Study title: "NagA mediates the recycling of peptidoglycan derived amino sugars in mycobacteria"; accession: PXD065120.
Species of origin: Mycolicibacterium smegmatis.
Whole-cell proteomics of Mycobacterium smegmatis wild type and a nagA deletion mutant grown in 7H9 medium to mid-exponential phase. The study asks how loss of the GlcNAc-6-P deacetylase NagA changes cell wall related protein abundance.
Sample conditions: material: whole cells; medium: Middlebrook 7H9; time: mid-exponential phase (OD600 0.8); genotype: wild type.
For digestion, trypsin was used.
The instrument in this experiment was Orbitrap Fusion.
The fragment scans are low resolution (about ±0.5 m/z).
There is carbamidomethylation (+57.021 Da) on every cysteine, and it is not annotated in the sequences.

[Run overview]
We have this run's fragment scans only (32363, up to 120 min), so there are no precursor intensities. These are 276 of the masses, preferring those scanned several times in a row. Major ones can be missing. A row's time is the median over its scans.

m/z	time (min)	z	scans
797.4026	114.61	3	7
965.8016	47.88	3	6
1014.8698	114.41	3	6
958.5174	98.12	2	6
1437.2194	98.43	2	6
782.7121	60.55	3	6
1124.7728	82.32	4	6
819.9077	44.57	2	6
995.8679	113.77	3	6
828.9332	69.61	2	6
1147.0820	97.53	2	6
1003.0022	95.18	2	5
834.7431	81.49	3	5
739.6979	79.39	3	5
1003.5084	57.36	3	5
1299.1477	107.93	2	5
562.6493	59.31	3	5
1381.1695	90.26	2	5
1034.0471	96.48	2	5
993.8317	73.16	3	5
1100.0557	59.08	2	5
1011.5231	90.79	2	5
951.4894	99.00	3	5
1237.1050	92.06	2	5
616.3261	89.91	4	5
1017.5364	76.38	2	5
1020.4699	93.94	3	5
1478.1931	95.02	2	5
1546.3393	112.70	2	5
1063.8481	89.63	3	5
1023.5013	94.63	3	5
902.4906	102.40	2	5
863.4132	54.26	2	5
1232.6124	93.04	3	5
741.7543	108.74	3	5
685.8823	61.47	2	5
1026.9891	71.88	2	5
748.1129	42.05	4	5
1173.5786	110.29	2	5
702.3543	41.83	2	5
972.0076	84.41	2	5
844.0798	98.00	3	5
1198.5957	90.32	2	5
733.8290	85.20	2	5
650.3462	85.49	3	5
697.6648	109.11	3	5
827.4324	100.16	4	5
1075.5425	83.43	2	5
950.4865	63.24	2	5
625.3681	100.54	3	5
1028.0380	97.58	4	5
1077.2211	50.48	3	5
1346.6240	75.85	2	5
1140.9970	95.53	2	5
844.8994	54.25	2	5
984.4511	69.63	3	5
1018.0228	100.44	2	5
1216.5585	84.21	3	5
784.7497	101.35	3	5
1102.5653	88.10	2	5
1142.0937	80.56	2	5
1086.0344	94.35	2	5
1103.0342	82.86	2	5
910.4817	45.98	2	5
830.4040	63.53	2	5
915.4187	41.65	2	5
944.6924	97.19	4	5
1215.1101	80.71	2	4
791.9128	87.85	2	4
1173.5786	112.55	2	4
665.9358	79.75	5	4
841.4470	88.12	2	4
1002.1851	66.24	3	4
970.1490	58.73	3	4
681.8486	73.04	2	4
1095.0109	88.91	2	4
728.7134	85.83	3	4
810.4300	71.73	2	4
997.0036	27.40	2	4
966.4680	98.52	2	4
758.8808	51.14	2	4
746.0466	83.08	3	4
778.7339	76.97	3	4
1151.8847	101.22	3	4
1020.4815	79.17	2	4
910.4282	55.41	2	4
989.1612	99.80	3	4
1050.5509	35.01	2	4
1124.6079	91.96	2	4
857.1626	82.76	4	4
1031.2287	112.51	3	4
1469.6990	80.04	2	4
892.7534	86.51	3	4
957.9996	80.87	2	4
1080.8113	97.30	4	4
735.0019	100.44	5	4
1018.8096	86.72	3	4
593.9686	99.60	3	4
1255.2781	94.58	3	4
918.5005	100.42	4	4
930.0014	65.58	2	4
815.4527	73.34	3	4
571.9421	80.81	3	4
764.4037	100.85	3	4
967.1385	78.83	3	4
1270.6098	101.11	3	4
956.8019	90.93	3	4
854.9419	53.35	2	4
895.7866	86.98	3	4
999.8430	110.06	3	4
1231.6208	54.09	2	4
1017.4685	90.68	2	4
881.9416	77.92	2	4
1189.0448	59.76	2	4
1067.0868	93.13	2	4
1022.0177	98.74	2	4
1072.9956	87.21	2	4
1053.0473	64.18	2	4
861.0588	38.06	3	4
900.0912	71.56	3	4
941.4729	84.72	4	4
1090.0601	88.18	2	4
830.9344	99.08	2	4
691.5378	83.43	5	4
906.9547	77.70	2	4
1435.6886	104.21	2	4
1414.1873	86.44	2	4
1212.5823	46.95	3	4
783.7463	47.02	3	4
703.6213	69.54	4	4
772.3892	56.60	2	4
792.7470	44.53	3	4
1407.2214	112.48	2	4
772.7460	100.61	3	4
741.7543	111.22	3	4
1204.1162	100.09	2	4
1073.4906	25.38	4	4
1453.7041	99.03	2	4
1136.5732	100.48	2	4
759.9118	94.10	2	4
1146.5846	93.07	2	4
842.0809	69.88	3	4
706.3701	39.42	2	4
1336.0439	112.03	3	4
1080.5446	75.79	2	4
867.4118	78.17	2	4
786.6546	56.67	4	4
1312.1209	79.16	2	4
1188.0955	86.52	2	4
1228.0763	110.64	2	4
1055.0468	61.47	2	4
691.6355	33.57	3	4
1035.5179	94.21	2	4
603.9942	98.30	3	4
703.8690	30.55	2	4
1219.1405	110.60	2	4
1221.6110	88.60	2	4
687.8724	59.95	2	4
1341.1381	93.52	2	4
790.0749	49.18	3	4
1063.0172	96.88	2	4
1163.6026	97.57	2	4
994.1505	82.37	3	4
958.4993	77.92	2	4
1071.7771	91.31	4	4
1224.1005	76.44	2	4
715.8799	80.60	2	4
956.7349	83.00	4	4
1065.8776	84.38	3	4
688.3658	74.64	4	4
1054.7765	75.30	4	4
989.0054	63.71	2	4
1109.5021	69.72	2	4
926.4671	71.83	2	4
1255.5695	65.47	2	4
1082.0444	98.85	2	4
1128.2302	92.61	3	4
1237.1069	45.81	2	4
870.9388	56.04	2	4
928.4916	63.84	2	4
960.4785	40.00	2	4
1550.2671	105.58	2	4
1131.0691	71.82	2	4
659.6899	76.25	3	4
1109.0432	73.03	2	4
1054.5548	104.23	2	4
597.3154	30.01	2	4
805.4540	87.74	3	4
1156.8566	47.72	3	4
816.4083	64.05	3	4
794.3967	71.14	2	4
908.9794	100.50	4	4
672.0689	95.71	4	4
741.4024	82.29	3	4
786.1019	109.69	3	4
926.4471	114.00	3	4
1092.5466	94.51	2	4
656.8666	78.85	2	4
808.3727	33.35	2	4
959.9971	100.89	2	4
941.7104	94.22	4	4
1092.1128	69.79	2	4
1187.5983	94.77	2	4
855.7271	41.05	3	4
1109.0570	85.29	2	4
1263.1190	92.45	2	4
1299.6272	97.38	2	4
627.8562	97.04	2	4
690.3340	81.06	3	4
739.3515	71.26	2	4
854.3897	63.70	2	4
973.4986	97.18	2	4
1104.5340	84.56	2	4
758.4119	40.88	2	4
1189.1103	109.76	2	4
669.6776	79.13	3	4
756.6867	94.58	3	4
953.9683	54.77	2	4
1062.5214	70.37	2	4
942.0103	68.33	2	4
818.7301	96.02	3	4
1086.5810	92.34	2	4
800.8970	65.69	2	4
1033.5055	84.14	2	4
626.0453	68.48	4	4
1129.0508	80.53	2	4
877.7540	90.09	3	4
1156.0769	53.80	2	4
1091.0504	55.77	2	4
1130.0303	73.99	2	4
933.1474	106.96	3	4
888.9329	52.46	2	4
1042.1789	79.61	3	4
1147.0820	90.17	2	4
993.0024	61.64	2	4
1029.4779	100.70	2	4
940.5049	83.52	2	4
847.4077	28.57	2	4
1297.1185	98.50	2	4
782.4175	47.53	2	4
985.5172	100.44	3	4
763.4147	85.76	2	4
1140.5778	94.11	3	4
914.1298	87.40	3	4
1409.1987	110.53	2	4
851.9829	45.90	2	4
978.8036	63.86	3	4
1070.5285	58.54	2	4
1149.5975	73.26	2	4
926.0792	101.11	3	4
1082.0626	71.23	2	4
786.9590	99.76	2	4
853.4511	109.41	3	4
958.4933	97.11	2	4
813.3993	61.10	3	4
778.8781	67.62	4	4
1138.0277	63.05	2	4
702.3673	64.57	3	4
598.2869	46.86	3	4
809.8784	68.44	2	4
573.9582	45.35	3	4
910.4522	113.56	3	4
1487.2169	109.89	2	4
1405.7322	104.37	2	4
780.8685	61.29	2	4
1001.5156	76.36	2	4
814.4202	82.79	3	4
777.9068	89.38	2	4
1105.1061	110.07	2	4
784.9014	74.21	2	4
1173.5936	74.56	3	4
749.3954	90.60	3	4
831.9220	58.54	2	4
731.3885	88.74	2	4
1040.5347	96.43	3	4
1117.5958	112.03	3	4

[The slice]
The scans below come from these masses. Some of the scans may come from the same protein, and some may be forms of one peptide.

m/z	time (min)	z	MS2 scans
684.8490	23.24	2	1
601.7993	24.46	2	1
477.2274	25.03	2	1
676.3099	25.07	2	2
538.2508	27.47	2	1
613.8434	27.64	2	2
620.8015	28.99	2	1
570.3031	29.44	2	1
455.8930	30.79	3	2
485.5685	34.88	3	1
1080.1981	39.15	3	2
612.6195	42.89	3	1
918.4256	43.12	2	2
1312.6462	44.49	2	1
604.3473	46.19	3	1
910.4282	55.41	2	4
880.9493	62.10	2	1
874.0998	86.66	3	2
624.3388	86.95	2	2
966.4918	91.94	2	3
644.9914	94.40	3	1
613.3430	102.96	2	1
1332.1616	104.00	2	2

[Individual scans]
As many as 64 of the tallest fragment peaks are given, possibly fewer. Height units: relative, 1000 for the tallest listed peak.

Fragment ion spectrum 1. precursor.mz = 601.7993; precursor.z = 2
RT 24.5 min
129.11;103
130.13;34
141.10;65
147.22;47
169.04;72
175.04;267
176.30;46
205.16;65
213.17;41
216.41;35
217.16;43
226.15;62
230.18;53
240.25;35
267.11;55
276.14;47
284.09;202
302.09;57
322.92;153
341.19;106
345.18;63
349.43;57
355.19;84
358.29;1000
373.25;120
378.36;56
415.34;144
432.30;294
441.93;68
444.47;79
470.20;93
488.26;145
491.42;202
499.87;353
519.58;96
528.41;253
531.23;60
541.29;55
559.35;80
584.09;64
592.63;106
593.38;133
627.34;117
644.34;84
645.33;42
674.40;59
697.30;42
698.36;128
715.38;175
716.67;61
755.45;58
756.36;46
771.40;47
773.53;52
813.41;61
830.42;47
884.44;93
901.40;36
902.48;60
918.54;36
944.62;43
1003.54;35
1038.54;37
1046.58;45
Ion assignments: 358.29 y6++ | 499.87 y9++ | 432.30 y3 | 175.04 y1 | 528.41 y10++ | 284.09 b3-H2O | 715.38 y6 | 322.92 y5++ | 488.26 b5 | 415.34 y3-NH3 | 698.36 y6-NH3 | 373.25 b4 | 627.34 y5-NH3 | 592.63 prec-H2O++ | 470.20 b5-H2O | 884.44 y8-NH3 | 644.34 y5 | 355.19 b4-H2O | 559.35 b6 | 205.16 b2 | 345.18 a4 | 813.41 y7-NH3 | 302.09 b3 | 541.29 b6-H2O | 830.42 y7 | 771.40 b8 | 697.30 y6-H2O | 645.33 y5 isotope | 1038.54 y10-NH3 | 901.40 y8
Putative peptide: FGPADAPDTRR
Confidence: near certain
Source protein: Phosphoribosylformylglycinamidine synthase subunit PurL (purL, I7GEW9)

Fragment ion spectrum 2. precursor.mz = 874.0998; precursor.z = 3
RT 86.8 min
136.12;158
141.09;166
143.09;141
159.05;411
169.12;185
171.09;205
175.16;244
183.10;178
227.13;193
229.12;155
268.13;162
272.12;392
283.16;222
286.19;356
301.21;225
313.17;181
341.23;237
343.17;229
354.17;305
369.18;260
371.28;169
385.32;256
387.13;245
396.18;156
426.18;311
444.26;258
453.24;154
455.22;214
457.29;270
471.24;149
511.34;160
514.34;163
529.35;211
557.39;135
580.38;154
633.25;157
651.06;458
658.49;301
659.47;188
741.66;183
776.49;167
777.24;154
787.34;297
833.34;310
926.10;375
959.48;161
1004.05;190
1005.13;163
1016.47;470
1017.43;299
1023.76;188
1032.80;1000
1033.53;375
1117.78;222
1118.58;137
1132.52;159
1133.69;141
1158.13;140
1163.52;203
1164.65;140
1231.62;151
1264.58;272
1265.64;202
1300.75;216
Ion assignments: 1032.80 y22++ | 1016.47 y11 | 651.06 y20+++ | 159.05 b2 | 272.12 b3 | 926.10 y19++ | 286.19 y2-NH3 | 426.18 b5-H2O | 833.34 y17++ | 658.49 y7 | 1017.43 y11 isotope | 787.34 y8 | 1264.58 y13 | 457.29 y4 | 369.18 b4-H2O | 444.26 b5 | 387.13 b4 | 343.17 y3-NH3 | 301.21 y6++ | 1117.78 y24++ | 1163.52 y12 | 1265.64 y13 isotope | 1004.05 y21++ | 776.49 y16++ | 141.09 b2-H2O | 514.34 y5 | 959.48 y10 | 229.12 y4++ | 1231.62 y26++ | 1164.65 y12 isotope | 557.39 b6
Putative peptide: TGLDGIGGVSVLASETFGGDEGSGPGRK
Confidence: near certain
Source protein: Phosphoribosylformylglycinamidine synthase subunit PurL (purL, I7GEW9)

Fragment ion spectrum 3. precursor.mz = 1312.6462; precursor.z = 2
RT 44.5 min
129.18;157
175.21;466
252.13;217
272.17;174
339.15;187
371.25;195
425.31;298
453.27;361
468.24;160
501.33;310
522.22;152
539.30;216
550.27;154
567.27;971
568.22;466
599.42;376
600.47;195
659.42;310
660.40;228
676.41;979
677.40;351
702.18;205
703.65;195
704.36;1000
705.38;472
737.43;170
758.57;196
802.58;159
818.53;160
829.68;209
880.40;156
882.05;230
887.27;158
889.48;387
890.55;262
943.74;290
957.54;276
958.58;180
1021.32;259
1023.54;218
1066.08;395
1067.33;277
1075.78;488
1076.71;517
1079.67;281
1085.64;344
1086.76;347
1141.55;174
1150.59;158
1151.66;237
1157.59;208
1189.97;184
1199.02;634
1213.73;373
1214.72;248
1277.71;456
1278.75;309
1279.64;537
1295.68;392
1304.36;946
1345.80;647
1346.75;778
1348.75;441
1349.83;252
Ion assignments: 704.36 b6 | 676.41 a6 | 567.27 b5 | 1345.80 y14 | 1279.64 b11 | 705.38 b6 isotope | 175.21 y1 | 568.22 b5 isotope | 453.27 b4 | 1086.76 y21++ | 1085.64 y12 | 501.33 y5 | 425.31 a4 | 957.54 y11 | 1023.54 a9 | 539.30 a5 | 829.68 y9 | 758.57 y8 | 600.47 y6 | 958.58 y11 isotope | 1150.59 b10 | 550.27 b5-NH3
Putative peptide: VESHNHPSYVEPYQGAATGVGGIVR
Confidence: near certain
Source protein: Phosphoribosylformylglycinamidine synthase subunit PurL (purL, I7GEW9)

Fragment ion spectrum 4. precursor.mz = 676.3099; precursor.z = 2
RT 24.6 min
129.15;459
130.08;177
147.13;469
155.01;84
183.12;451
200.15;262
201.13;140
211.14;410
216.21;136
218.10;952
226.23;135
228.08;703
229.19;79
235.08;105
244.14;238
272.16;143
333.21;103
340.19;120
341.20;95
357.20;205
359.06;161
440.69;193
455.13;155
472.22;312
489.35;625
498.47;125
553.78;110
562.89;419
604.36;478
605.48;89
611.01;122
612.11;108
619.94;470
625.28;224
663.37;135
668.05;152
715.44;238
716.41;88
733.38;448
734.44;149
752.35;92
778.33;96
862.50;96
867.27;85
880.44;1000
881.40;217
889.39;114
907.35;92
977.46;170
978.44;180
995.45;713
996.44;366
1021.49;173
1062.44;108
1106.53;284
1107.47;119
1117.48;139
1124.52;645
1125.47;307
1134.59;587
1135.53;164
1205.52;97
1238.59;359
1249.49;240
Ion assignments: 880.44 y7 | 218.10 y2 | 995.45 y8 | 228.08 b2 | 1124.52 y9 | 489.35 y4 | 1134.59 b9 | 604.36 y5 | 619.94 y10++ | 147.13 y1 | 129.15 y1-H2O | 733.38 y6 | 562.89 y9++ | 211.14 b2-NH3 | 996.44 y8 isotope | 1238.59 y10 | 472.22 b4 | 1125.47 y9 isotope | 1106.53 y9-H2O or a9 | 200.15 a2 or y2-H2O | 881.40 y7 isotope | 357.20 b3 | 440.69 y7++ | 978.44 y8-NH3 | 977.46 y8-H2O | 1135.53 b9 isotope | 455.13 b4-NH3 | 734.44 y6 isotope | 1117.48 b9-NH3 | 498.47 y8++ | 340.19 b3-NH3 | 333.21 y3 | 1205.52 b10 | 605.48 y5 isotope
Putative peptide: LNEDFEDRDAK
Confidence: near certain
Source protein: Alkyl hydroperoxide reductase C (MSMEG_4891, A0R1V9)

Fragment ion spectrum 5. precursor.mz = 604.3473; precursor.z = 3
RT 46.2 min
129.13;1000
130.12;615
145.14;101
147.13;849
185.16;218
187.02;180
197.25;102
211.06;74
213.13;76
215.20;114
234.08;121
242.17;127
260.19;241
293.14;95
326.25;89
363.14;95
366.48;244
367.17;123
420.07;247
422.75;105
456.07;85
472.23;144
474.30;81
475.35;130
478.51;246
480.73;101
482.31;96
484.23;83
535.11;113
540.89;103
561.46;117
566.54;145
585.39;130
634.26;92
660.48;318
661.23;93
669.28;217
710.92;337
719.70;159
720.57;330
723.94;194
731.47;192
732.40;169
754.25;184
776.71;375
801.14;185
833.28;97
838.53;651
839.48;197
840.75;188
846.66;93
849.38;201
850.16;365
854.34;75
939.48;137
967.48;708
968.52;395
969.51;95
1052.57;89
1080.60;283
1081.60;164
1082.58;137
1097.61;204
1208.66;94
Ion assignments: 129.13 y1-H2O | 147.13 y1 | 967.48 b9 | 838.53 b8 | 968.52 b9 isotope | 776.71 b14++ | 710.92 b13-H2O++ | 660.48 b12-H2O++ | 1080.60 b10 | 420.07 b8++ | 366.48 y6++ | 260.19 y2 | 669.28 b12++ | 849.38 y15++ | 839.48 b8 isotope | 731.47 y6 | 801.14 y14++ | 1081.60 b10 isotope | 475.35 b9-H2O++ | 585.39 y5-H2O | 242.17 y2-H2O | 367.17 b3 | 422.75 y7++ | 540.89 b10++ | 833.28 b15++ | 1208.66 b11 | 484.23 b9++ | 474.30 y4 | 211.06 b2
Putative peptide: LPRPTTGDELKETLLK
Confidence: near certain
Source protein: Phosphoribosylformylglycinamidine synthase subunit PurL (purL, I7GEW9)

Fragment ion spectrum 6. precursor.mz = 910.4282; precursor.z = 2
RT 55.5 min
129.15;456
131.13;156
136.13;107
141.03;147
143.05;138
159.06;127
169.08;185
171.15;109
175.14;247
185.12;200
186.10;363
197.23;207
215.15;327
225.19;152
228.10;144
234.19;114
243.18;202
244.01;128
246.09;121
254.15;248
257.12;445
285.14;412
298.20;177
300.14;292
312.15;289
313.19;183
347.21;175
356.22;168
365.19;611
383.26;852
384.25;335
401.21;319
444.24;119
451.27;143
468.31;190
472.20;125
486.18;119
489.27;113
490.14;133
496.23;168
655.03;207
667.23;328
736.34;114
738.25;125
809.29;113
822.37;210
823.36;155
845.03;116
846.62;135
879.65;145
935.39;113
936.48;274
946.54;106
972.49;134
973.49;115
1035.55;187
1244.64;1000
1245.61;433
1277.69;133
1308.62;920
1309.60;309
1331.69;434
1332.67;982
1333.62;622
Ion assignments: 257.12 b3 | 1331.69 y12 | 175.14 y1 | 822.37 y7 | 468.31 y8++ | 143.05 b2 | 472.20 b5-NH3 | 489.27 b5 | 935.39 y8
Putative peptide: AANMTPAEVLSSESQER
Confidence: very likely
Source protein: Phosphoribosylformylglycinamidine synthase subunit PurL (purL, I7GEW9)

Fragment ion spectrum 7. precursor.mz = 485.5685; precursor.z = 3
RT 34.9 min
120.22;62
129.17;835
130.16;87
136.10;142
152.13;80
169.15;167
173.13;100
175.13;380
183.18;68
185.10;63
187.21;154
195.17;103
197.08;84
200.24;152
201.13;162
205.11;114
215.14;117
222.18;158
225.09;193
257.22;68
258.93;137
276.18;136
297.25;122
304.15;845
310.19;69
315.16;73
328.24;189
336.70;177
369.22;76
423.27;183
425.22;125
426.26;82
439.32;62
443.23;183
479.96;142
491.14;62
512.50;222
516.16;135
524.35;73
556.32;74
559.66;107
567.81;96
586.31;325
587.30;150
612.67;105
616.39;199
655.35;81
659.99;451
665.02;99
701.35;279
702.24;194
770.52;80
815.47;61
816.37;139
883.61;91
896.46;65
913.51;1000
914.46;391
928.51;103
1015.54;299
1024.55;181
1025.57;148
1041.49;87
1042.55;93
Ion assignments: 913.51 y7 | 914.46 y7 isotope | 175.13 y1 | 586.31 y4 | 701.35 y5 | 423.27 y3 | 187.21 a2 | 587.30 y4 isotope | 136.10 imm(Y) | 816.37 y6 | 276.18 y2 | 215.14 b2 | 1041.49 y8 | 197.08 b2-H2O | 524.35 b5-H2O | 896.46 y7-NH3 | 120.22 imm(F)
Putative peptide: VDAKQPDDYFTR
Confidence: near certain
Source protein: Alkyl hydroperoxide reductase C (MSMEG_4891, A0R1V9)

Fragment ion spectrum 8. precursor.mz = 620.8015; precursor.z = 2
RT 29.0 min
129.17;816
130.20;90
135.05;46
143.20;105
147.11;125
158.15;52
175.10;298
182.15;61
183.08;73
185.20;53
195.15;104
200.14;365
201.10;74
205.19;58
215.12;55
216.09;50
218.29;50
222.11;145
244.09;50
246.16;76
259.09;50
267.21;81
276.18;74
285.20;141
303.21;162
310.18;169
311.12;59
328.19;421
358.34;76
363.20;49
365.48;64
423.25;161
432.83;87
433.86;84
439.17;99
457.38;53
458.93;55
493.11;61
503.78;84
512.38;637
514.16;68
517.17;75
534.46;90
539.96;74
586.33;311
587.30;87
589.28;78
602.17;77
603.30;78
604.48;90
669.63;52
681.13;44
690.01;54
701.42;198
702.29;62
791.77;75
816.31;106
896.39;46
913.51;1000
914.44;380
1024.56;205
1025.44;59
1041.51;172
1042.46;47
Relative to scan 7, the neutral mass is about 214.10 Da lighter. The peaks in common include scan 7's y1, y2, y3, y4, y5, y6, y7 and y8.
Ion assignments: 913.51 y7 | 512.38 y8-H2O++ or a5 | 328.19 b3 | 914.44 y7 isotope | 200.14 b2 | 586.33 y4 | 175.10 y1 | 701.42 y5 | 1041.51 y8 | 310.18 b3-H2O | 423.25 y3 | 816.31 y6 | 587.30 y4 isotope | 276.18 y2 | 183.08 b2-NH3 | 702.29 y5 isotope | 182.15 b2-H2O | 457.38 y7++ | 158.15 y1-NH3 | 259.09 y2-NH3 | 1042.46 y8 isotope | 896.39 y7-NH3
Putative peptide: AKQPDDYFTR
Confidence: near certain
Source protein: Alkyl hydroperoxide reductase C (MSMEG_4891, A0R1V9)

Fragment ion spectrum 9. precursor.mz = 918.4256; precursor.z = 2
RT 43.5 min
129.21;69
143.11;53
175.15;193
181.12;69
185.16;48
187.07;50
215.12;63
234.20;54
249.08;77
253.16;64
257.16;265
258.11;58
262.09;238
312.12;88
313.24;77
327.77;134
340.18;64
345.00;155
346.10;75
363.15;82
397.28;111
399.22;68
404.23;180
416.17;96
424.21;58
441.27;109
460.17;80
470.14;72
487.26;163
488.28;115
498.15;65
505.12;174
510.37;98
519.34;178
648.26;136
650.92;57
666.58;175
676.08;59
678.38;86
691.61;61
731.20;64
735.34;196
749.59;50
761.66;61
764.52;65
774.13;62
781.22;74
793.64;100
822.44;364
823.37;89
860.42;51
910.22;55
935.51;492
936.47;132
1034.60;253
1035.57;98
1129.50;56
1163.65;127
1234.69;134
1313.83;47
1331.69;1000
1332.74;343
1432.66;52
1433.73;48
Against scan 6, this peptide measures about 15.99 Da heavier. Recurring here: that scan's b2, b3, y1, y7, y8 and y12.
Ion assignments: 1331.69 y12 | 935.51 y8 | 822.44 y7 | 1332.74 y12 isotope | 257.16 b3 | 1034.60 y9 | 735.34 y6 | 175.15 y1 | 404.23 b4 | 519.34 y4 | 666.58 y12++ | 487.26 b5-H2O | 648.26 y5 | 1234.69 y11 | 936.47 y8 isotope | 1163.65 y10 | 1035.57 y9 isotope | 823.37 y7 isotope | 143.11 b2 | 1432.66 y13 | 1433.73 y13 isotope | 1313.83 y12-H2O
Putative peptide: AANM[+15.9949]TPAEVLSSESQER
Confidence: near certain
Source protein: Phosphoribosylformylglycinamidine synthase subunit PurL (purL, I7GEW9)

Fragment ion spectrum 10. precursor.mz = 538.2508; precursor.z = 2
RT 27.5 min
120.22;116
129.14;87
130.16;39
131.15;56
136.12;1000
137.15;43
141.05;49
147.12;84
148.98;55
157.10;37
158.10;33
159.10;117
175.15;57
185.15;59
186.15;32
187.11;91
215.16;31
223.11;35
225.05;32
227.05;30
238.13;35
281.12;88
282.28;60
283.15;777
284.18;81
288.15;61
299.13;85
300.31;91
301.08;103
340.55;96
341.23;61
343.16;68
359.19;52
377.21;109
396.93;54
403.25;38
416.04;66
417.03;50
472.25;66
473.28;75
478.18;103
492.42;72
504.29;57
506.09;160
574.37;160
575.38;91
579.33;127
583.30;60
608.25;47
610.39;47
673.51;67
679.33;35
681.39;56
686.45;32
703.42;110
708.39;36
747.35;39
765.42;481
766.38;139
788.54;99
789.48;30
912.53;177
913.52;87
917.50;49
Ion assignments: 283.15 a2 | 765.42 y7 | 912.53 y8 | 766.38 y7 isotope | 579.33 y5 | 120.22 imm(F) | 377.21 y3 | 478.18 y4 | 281.12 y5-H2O++ | 129.14 y1-H2O | 913.52 y8 isotope | 147.12 y1 | 681.39 b6-H2O | 359.19 y3-H2O | 747.35 y7-H2O | 708.39 y6
Putative peptide: YFGETTTEK
Confidence: near certain
Source protein: Phosphoribosylformylglycinamidine synthase subunit PurL (purL, I7GEW9)

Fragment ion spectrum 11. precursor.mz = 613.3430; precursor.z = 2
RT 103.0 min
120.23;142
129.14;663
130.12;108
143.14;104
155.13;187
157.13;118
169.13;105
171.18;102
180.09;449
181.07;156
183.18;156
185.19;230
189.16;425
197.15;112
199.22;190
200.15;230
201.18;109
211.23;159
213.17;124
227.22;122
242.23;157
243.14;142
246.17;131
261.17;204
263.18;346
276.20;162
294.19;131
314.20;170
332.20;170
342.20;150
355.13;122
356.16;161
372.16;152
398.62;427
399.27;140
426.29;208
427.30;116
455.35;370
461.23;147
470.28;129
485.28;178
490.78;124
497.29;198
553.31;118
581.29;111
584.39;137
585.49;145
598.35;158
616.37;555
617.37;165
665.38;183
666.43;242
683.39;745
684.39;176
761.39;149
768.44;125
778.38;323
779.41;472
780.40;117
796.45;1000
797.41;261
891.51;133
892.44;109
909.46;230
Ion assignments: 796.45 b8 | 683.39 b7 | 779.41 b8-NH3 | 189.16 y2 | 778.38 b8-H2O | 797.41 b8 isotope | 909.46 b9 | 426.29 b4 | 497.29 b5 | 199.22 b2 | 665.38 b7-H2O | 684.39 b7 isotope | 891.51 b9-H2O | 294.19 b3-H2O | 246.17 y3 | 780.40 b8-NH3 isotope | 171.18 a2 or y2-H2O
Putative peptide: PTINAGELLAGAV
Confidence: near certain
Source protein: Alkyl hydroperoxide reductase C (MSMEG_4891, A0R1V9)

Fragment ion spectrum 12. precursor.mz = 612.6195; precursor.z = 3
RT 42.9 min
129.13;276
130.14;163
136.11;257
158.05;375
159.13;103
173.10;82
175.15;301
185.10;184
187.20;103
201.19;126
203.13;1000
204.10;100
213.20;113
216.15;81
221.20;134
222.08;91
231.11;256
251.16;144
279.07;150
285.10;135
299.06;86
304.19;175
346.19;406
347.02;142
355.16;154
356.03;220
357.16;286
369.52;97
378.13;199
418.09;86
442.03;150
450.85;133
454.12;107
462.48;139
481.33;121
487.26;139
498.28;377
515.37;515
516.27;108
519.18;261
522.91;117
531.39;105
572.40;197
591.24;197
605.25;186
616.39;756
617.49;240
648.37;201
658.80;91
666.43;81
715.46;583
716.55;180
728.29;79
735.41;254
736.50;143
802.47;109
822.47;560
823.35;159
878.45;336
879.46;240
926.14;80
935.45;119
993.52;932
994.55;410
The same neutral mass as scan 9, in a different charge state. Shared peaks include that scan's y1, y4, y5, y6, y7, y8 and y12++.
Ion assignments: 822.47 y7 | 175.15 y1 | 519.18 y4 | 735.41 y6 | 648.37 y5 | 304.19 y2 | 823.35 y7 isotope | 736.50 y6 isotope | 487.26 b5-H2O | 935.45 y8 | 802.47 b8 | 666.43 y12++
Putative peptide: AANM[+15.9949]TPAEVLSSESQER
Confidence: near certain
Source protein: Phosphoribosylformylglycinamidine synthase subunit PurL (purL, I7GEW9)

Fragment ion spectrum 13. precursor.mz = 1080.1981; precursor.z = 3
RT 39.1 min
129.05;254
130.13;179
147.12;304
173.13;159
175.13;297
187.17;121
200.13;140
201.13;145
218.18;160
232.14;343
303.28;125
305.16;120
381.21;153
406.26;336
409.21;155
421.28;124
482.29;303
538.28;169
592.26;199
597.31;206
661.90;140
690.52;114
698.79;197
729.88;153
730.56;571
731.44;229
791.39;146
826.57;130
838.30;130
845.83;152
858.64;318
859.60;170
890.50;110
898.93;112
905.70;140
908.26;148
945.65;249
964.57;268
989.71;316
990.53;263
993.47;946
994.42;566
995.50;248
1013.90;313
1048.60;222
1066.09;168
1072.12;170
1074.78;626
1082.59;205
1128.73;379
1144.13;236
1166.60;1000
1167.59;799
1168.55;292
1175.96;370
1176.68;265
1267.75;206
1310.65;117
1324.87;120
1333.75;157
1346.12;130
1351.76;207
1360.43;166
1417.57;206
Ion assignments: 1166.60 b20-H2O++ | 1175.96 b20++ | 406.26 y4 | 1013.90 y27+++ | 147.12 y1 | 129.05 y1-H2O | 1417.57 b25++ or b13-H2O | 1267.75 b22++ | 592.26 y6 | 538.28 b5 | 218.18 y2 | 173.13 a2 | 409.21 b4 | 381.21 a4 | 791.39 b8 | 201.13 b2 | 200.13 y2-H2O | 838.30 y15++ | 305.16 y3
Putative peptide: TVAHEGPVYERPVERPECQDALIADTSAK
Confidence: very likely
Source protein: Phosphoribosylformylglycinamidine synthase subunit PurL (purL, I7GEW9)

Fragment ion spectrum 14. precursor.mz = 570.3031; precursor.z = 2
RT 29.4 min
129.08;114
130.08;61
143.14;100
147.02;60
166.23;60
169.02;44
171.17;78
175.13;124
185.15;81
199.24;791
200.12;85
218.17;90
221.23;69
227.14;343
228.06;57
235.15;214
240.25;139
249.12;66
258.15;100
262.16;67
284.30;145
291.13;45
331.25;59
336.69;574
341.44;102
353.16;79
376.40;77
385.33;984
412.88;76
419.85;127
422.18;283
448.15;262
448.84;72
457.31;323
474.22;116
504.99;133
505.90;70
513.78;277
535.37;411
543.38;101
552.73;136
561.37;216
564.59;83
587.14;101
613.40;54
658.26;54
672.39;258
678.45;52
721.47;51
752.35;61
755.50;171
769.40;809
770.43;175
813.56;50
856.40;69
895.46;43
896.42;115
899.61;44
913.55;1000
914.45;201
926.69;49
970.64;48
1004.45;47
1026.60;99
Ion assignments: 913.55 y8 | 385.33 y6++ | 769.40 y6 | 199.24 a2 | 336.69 y5++ | 535.37 y4 | 227.14 b2 | 457.31 y8++ | 422.18 y3 | 513.78 y9++ | 672.39 y5 | 561.37 prec-H2O++ | 914.45 y8 isotope | 770.43 y6 isotope | 284.30 b3 | 504.99 y9-H2O++ | 419.85 y7-H2O++ | 175.13 y1 | 896.42 y8-NH3 | 1026.60 y9 | 353.16 b4-H2O | 856.40 y7 | 262.16 y2 | 752.35 y6-NH3 | 895.46 y8-H2O
Putative peptide: LLGSPHLCSR
Confidence: near certain
Source protein: Phosphoribosylformylglycinamidine synthase subunit PurL (purL, I7GEW9)

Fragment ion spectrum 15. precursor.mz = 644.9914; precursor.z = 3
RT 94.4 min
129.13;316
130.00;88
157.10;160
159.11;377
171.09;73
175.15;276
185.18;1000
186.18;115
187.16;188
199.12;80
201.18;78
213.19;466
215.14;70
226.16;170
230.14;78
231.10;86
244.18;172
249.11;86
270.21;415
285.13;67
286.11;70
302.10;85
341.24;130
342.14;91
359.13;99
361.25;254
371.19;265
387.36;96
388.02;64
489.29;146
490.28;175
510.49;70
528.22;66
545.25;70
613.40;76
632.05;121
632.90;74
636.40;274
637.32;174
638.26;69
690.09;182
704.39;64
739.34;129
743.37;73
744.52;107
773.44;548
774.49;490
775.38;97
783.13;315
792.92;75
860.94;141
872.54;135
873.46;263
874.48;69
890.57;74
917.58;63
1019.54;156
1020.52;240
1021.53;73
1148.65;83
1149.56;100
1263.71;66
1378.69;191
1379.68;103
Ion assignments: 185.18 a2 | 773.44 y5 | 213.19 b2 | 270.21 b3 | 159.11 imm(W) | 783.13 y12++ | 175.15 y1 | 636.40 y4 | 361.25 y2 | 1378.69 y10 | 690.09 y10++ | 157.10 y1-H2O | 1019.54 y7 | 489.29 y3 | 860.94 y14++ | 872.54 y6 | 341.24 a4 | 739.34 y11++ | 1379.68 y10 isotope | 387.36 y5++ | 1148.65 y8 | 510.49 y7++ | 1263.71 y9 | 917.58 y15++
Putative peptide: VLGVSVDN[+0.9840]EFVHFQWR
Confidence: toss-up
Alternative assignments: VLGVSVDNEFVHFQ[+0.9840]WR (long shot)
Localization is not certain.
Source protein: Alkyl hydroperoxide reductase C (MSMEG_4891, A0R1V9)

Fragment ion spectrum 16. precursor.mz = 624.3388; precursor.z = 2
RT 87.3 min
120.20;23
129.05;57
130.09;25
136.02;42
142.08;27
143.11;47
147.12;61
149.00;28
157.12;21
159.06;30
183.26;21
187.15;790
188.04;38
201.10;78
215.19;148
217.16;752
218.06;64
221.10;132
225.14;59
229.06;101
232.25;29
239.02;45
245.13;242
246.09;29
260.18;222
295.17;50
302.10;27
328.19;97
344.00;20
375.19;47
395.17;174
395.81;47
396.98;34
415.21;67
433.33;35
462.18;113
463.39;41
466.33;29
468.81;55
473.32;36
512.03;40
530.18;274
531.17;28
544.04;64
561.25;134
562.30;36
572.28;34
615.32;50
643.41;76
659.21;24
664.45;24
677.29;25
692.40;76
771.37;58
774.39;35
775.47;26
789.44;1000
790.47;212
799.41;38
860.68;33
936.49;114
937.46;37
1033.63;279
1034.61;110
Ion assignments: 789.44 y7 | 187.15 a2 | 1033.63 y9 | 260.18 y2 | 790.47 y7 isotope | 395.17 y7++ | 215.19 b2 | 561.25 y5 | 936.49 y8 | 462.18 y4 | 1034.61 y9 isotope | 692.40 y6 | 147.12 y1 | 771.37 y7-H2O | 129.05 y1-H2O | 468.81 y8++ | 615.32 prec-H2O++ | 375.19 y3 | 937.46 y8 isotope | 562.30 y5 isotope | 120.20 imm(F)
Putative peptide: TLPFPMVSDLK
Confidence: near certain
Source protein: Alkyl hydroperoxide reductase C (MSMEG_4891, A0R1V9)

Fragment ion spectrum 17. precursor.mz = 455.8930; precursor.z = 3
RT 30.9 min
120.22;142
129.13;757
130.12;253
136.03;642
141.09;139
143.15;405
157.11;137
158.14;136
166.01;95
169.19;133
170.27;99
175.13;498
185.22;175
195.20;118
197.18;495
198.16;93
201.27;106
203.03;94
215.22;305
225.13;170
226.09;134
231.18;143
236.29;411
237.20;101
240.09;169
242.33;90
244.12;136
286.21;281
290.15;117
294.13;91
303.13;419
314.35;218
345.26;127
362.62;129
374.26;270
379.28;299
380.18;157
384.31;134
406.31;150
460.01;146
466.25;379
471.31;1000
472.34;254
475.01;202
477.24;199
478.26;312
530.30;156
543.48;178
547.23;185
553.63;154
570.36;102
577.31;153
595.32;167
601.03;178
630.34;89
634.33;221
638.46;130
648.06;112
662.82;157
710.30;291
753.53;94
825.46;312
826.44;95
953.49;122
Ion assignments: 136.03 imm(Y) | 175.13 y1 | 303.13 y2 | 466.25 y3 | 825.46 y6 | 215.22 a2 | 710.30 y5 | 477.24 y7++ | 225.13 b2-H2O | 595.32 y4 | 577.31 y4-H2O | 157.11 y1-H2O | 953.49 y7 | 826.44 y6 isotope
Putative peptide: ELGLKDDEYQR
Confidence: near certain
Source protein: Phosphoribosylformylglycinamidine synthase subunit PurL (purL, I7GEW9)

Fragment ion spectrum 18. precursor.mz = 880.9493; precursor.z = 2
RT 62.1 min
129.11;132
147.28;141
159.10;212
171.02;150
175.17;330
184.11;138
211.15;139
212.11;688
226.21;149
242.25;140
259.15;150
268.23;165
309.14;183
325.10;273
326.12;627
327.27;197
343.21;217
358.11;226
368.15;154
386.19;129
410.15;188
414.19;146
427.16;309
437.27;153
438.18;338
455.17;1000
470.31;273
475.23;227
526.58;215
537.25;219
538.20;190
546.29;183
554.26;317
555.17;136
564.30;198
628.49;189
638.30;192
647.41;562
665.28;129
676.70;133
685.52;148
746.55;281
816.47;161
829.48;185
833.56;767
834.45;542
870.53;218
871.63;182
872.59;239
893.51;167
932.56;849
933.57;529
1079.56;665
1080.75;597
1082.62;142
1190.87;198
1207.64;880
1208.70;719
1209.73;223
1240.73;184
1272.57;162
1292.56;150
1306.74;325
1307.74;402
Ion assignments: 455.17 b4 | 1207.64 y12 | 932.56 y10 | 833.56 y9 | 1208.70 y12 isotope | 212.11 b2 | 1079.56 y11 | 326.12 b3 | 647.41 y7 | 933.57 y10 isotope | 438.18 b4-NH3 | 175.17 y1 | 1306.74 y13 | 554.26 b5 | 427.16 a4 | 746.55 y8 | 475.23 y5 | 537.25 b5-NH3 | 829.48 b7 | 309.14 b3-NH3 | 546.29 y6 | 816.47 y9-NH3 | 437.27 b4-H2O | 184.11 a2 | 555.17 b5 isotope | 665.28 b6-NH3
Putative peptide: PNNEVQFVSVTAGSVGR
Confidence: near certain
Source protein: Alkyl hydroperoxide reductase C (MSMEG_4891, A0R1V9)

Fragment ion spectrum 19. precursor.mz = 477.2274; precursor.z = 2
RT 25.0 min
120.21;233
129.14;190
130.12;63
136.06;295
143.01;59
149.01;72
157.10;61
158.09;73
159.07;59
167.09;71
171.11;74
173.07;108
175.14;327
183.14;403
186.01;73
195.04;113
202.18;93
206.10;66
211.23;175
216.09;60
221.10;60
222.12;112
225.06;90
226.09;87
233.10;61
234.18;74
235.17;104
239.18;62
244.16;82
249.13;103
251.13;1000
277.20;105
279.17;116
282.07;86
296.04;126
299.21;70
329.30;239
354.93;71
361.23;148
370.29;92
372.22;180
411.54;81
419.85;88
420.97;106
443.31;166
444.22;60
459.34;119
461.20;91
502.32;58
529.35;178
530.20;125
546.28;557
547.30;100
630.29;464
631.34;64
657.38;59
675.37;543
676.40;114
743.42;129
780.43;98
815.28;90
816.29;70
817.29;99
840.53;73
Ion assignments: 251.13 a2 | 546.28 y4 | 675.37 y5 | 175.14 y1 | 136.06 imm(Y) | 529.35 y4-NH3 | 361.23 y2 | 279.17 b2 | 676.40 y5 isotope | 547.30 y4 isotope | 419.85 y6++ | 158.09 y1-NH3 | 157.10 y1-H2O | 657.38 y5-H2O
Putative peptide: DYEGKWR
Confidence: near certain
Source protein: Alkyl hydroperoxide reductase C (MSMEG_4891, A0R1V9)

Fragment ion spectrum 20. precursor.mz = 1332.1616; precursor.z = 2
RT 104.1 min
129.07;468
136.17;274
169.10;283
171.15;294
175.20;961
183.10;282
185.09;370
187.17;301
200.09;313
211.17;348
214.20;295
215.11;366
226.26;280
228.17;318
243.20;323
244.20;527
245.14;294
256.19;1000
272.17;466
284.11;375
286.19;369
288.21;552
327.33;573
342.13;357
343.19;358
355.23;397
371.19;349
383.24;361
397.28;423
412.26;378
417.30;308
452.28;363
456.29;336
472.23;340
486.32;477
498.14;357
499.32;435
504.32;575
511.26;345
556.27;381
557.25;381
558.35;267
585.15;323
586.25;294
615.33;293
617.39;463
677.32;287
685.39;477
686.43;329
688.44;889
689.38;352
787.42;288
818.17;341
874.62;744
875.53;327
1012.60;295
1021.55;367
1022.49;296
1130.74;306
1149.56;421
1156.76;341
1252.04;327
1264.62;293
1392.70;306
Ion assignments: 256.19 b3 | 175.20 y1 | 688.44 y6 | 874.62 y8 | 504.32 y4 | 288.21 y2 | 129.07 a2 | 617.39 y5 | 1149.56 y10 | 355.23 b4 | 1021.55 y9 | 452.28 b5-H2O | 689.38 y6 isotope | 875.53 y8 isotope | 228.17 a3 | 417.30 y3 | 1392.70 y12 | 1022.49 y9 isotope | 1264.62 y11 | 787.42 y7
Putative peptide: VGVVDQGSDSVEVQDQFSVALSELR
Confidence: near certain
Source protein: Phosphoribosylformylglycinamidine synthase subunit PurL (purL, I7GEW9)

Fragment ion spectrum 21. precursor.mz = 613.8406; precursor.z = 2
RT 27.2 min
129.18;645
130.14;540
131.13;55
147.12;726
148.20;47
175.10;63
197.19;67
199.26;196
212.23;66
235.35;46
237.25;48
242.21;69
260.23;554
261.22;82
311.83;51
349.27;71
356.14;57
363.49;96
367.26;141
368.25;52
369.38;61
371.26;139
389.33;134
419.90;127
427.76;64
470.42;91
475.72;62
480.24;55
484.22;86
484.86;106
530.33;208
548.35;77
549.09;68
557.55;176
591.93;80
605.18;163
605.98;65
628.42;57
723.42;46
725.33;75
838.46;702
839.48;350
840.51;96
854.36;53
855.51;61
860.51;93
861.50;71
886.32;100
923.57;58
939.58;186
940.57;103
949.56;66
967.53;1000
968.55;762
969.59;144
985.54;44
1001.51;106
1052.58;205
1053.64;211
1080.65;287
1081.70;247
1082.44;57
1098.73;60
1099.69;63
Compared with scan 5, the neutral mass is about 584.35 Da lighter. Recurring here: scan 5's b3, b8, b8++, b9, b10, y1 and y2. Shifted by that mass, divided by the ion's charge: that scan's y15++ to 557.55 (y10++ here).
Ion assignments: 967.53 b9 | 968.55 b9 isotope | 147.12 y1 | 838.46 b8 | 129.18 y1-H2O | 260.23 y2 | 839.48 b8 isotope | 1080.65 b10 | 1081.70 b10 isotope | 1052.58 a10 | 557.55 y10++ | 605.18 prec-H2O++ | 367.26 b3 | 371.26 y3-H2O | 389.33 y3 | 419.90 b8++ | 860.51 y8 | 548.35 b5-NH3 | 349.27 b3-H2O | 242.21 y2-H2O | 949.56 b9-H2O | 723.42 b7
Putative peptide: LPRPTTGDELK
Confidence: near certain
Source protein: Phosphoribosylformylglycinamidine synthase subunit PurL (purL, I7GEW9)

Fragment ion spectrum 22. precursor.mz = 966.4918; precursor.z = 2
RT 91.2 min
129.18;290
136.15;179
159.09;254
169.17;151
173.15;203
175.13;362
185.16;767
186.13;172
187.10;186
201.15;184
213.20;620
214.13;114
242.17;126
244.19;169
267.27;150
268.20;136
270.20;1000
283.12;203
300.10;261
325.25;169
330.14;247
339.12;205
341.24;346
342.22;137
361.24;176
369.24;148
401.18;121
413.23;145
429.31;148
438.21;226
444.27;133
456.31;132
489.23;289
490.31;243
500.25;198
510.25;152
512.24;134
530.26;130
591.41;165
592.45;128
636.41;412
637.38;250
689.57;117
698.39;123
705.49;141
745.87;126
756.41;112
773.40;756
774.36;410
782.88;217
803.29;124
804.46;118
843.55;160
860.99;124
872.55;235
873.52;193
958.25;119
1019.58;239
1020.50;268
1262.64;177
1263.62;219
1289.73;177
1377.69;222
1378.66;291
Ion assignments: 270.20 b3 | 185.16 a2 | 773.40 y5 | 213.20 b2 | 636.41 y4 | 774.36 y5 isotope | 175.13 y1 | 341.24 a4 | 489.23 y3 | 159.09 imm(W) | 1019.58 y7 | 872.55 y6 | 438.21 b5-H2O | 1377.69 y10 | 1262.64 y9 | 361.24 y2 | 369.24 b4 | 456.31 b5 | 242.17 a3 | 689.57 y10++ | 756.41 y5-NH3
Putative peptide: VLGVSVDNEFVHFQWR
Confidence: near certain
Source protein: Alkyl hydroperoxide reductase C (MSMEG_4891, A0R1V9)

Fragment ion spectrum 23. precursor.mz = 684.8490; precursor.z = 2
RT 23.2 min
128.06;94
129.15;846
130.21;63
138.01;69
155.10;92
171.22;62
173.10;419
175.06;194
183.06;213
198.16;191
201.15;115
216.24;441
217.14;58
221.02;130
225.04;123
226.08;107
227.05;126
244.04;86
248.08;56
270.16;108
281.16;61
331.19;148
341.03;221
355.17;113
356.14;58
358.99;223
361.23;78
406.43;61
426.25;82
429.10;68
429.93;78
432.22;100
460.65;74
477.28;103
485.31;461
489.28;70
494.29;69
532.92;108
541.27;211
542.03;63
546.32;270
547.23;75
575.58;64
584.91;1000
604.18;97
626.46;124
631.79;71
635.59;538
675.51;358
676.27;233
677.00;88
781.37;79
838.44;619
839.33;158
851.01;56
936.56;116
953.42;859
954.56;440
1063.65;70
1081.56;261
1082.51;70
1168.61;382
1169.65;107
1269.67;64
Compared with scan 19, this peptide measures about 415.24 Da heavier. Recurring here: that scan's y1, y2, y4 and y5.
Ion assignments: 584.91 y9++ | 953.42 y7 | 838.44 y6 | 635.59 y10++ | 954.56 y7 isotope | 173.10 a2 | 1168.61 y9 | 675.51 y5 | 546.32 y4 | 1081.56 y8 | 183.06 b2-H2O | 541.27 y8++ | 175.06 y1 | 839.33 y6 isotope | 626.46 y10-H2O++ | 201.15 b2 | 270.16 b3-H2O | 1169.65 y9 isotope | 477.28 y7++ | 361.23 y2 | 547.23 y4 isotope | 1063.65 y8-H2O | 1082.51 y8 isotope | 489.28 y3 | 1269.67 y10
Putative peptide: VTSKDYEGKWR
Confidence: near certain
Source protein: Alkyl hydroperoxide reductase C (MSMEG_4891, A0R1V9)

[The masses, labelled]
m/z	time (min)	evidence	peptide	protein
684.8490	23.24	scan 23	VTSKDYEGKWR	MSMEG_4891
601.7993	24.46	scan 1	FGPADAPDTRR	purL
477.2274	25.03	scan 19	DYEGKWR	MSMEG_4891
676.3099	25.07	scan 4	LNEDFEDRDAK	MSMEG_4891
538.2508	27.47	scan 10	YFGETTTEK	purL
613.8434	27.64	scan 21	LPRPTTGDELK	purL
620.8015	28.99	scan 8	AKQPDDYFTR	MSMEG_4891
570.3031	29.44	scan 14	LLGSPHLCSR	purL
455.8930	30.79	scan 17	ELGLKDDEYQR	purL
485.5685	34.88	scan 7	VDAKQPDDYFTR	MSMEG_4891
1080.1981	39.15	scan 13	TVAHEGPVYERPVERPECQDALIADTSAK	purL
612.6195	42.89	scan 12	AANM[+15.9949]TPAEVLSSESQER	purL
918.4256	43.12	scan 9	AANM[+15.9949]TPAEVLSSESQER	purL
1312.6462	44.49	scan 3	VESHNHPSYVEPYQGAATGVGGIVR	purL
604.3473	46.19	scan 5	LPRPTTGDELKETLLK	purL
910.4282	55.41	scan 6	AANMTPAEVLSSESQER	purL
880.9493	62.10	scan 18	PNNEVQFVSVTAGSVGR	MSMEG_4891
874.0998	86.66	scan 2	TGLDGIGGVSVLASETFGGDEGSGPGRK	purL
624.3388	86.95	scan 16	TLPFPMVSDLK	MSMEG_4891
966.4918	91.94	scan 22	VLGVSVDNEFVHFQWR	MSMEG_4891
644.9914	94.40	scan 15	VLGVSVDN[+0.9840]EFVHFQWR (site uncertain)	MSMEG_4891
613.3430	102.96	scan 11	PTINAGELLAGAV	MSMEG_4891
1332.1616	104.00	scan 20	VGVVDQGSDSVEVQDQFSVALSELR	purL

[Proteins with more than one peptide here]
- Scans 1, 2, 3, 5, 6, 9, 10, 12, 13, 14, 17, 20 and 21: 11 peptides of Phosphoribosylformylglycinamidine synthase subunit PurL (purL, I7GEW9). These scans cover residues 27-37, 73-81, 109-133, 151-161, 230-257, 323-339, 391-445 and 729-753 of its 765 residues.
- Scans 4, 7, 8, 11, 15, 16, 18, 19, 22 and 23: 9 peptides of Alkyl hydroperoxide reductase C (MSMEG_4891, A0R1V9). These scans cover residues 26-48, 71-97, 105-115, 140-156 and 183-195 of its 195 residues.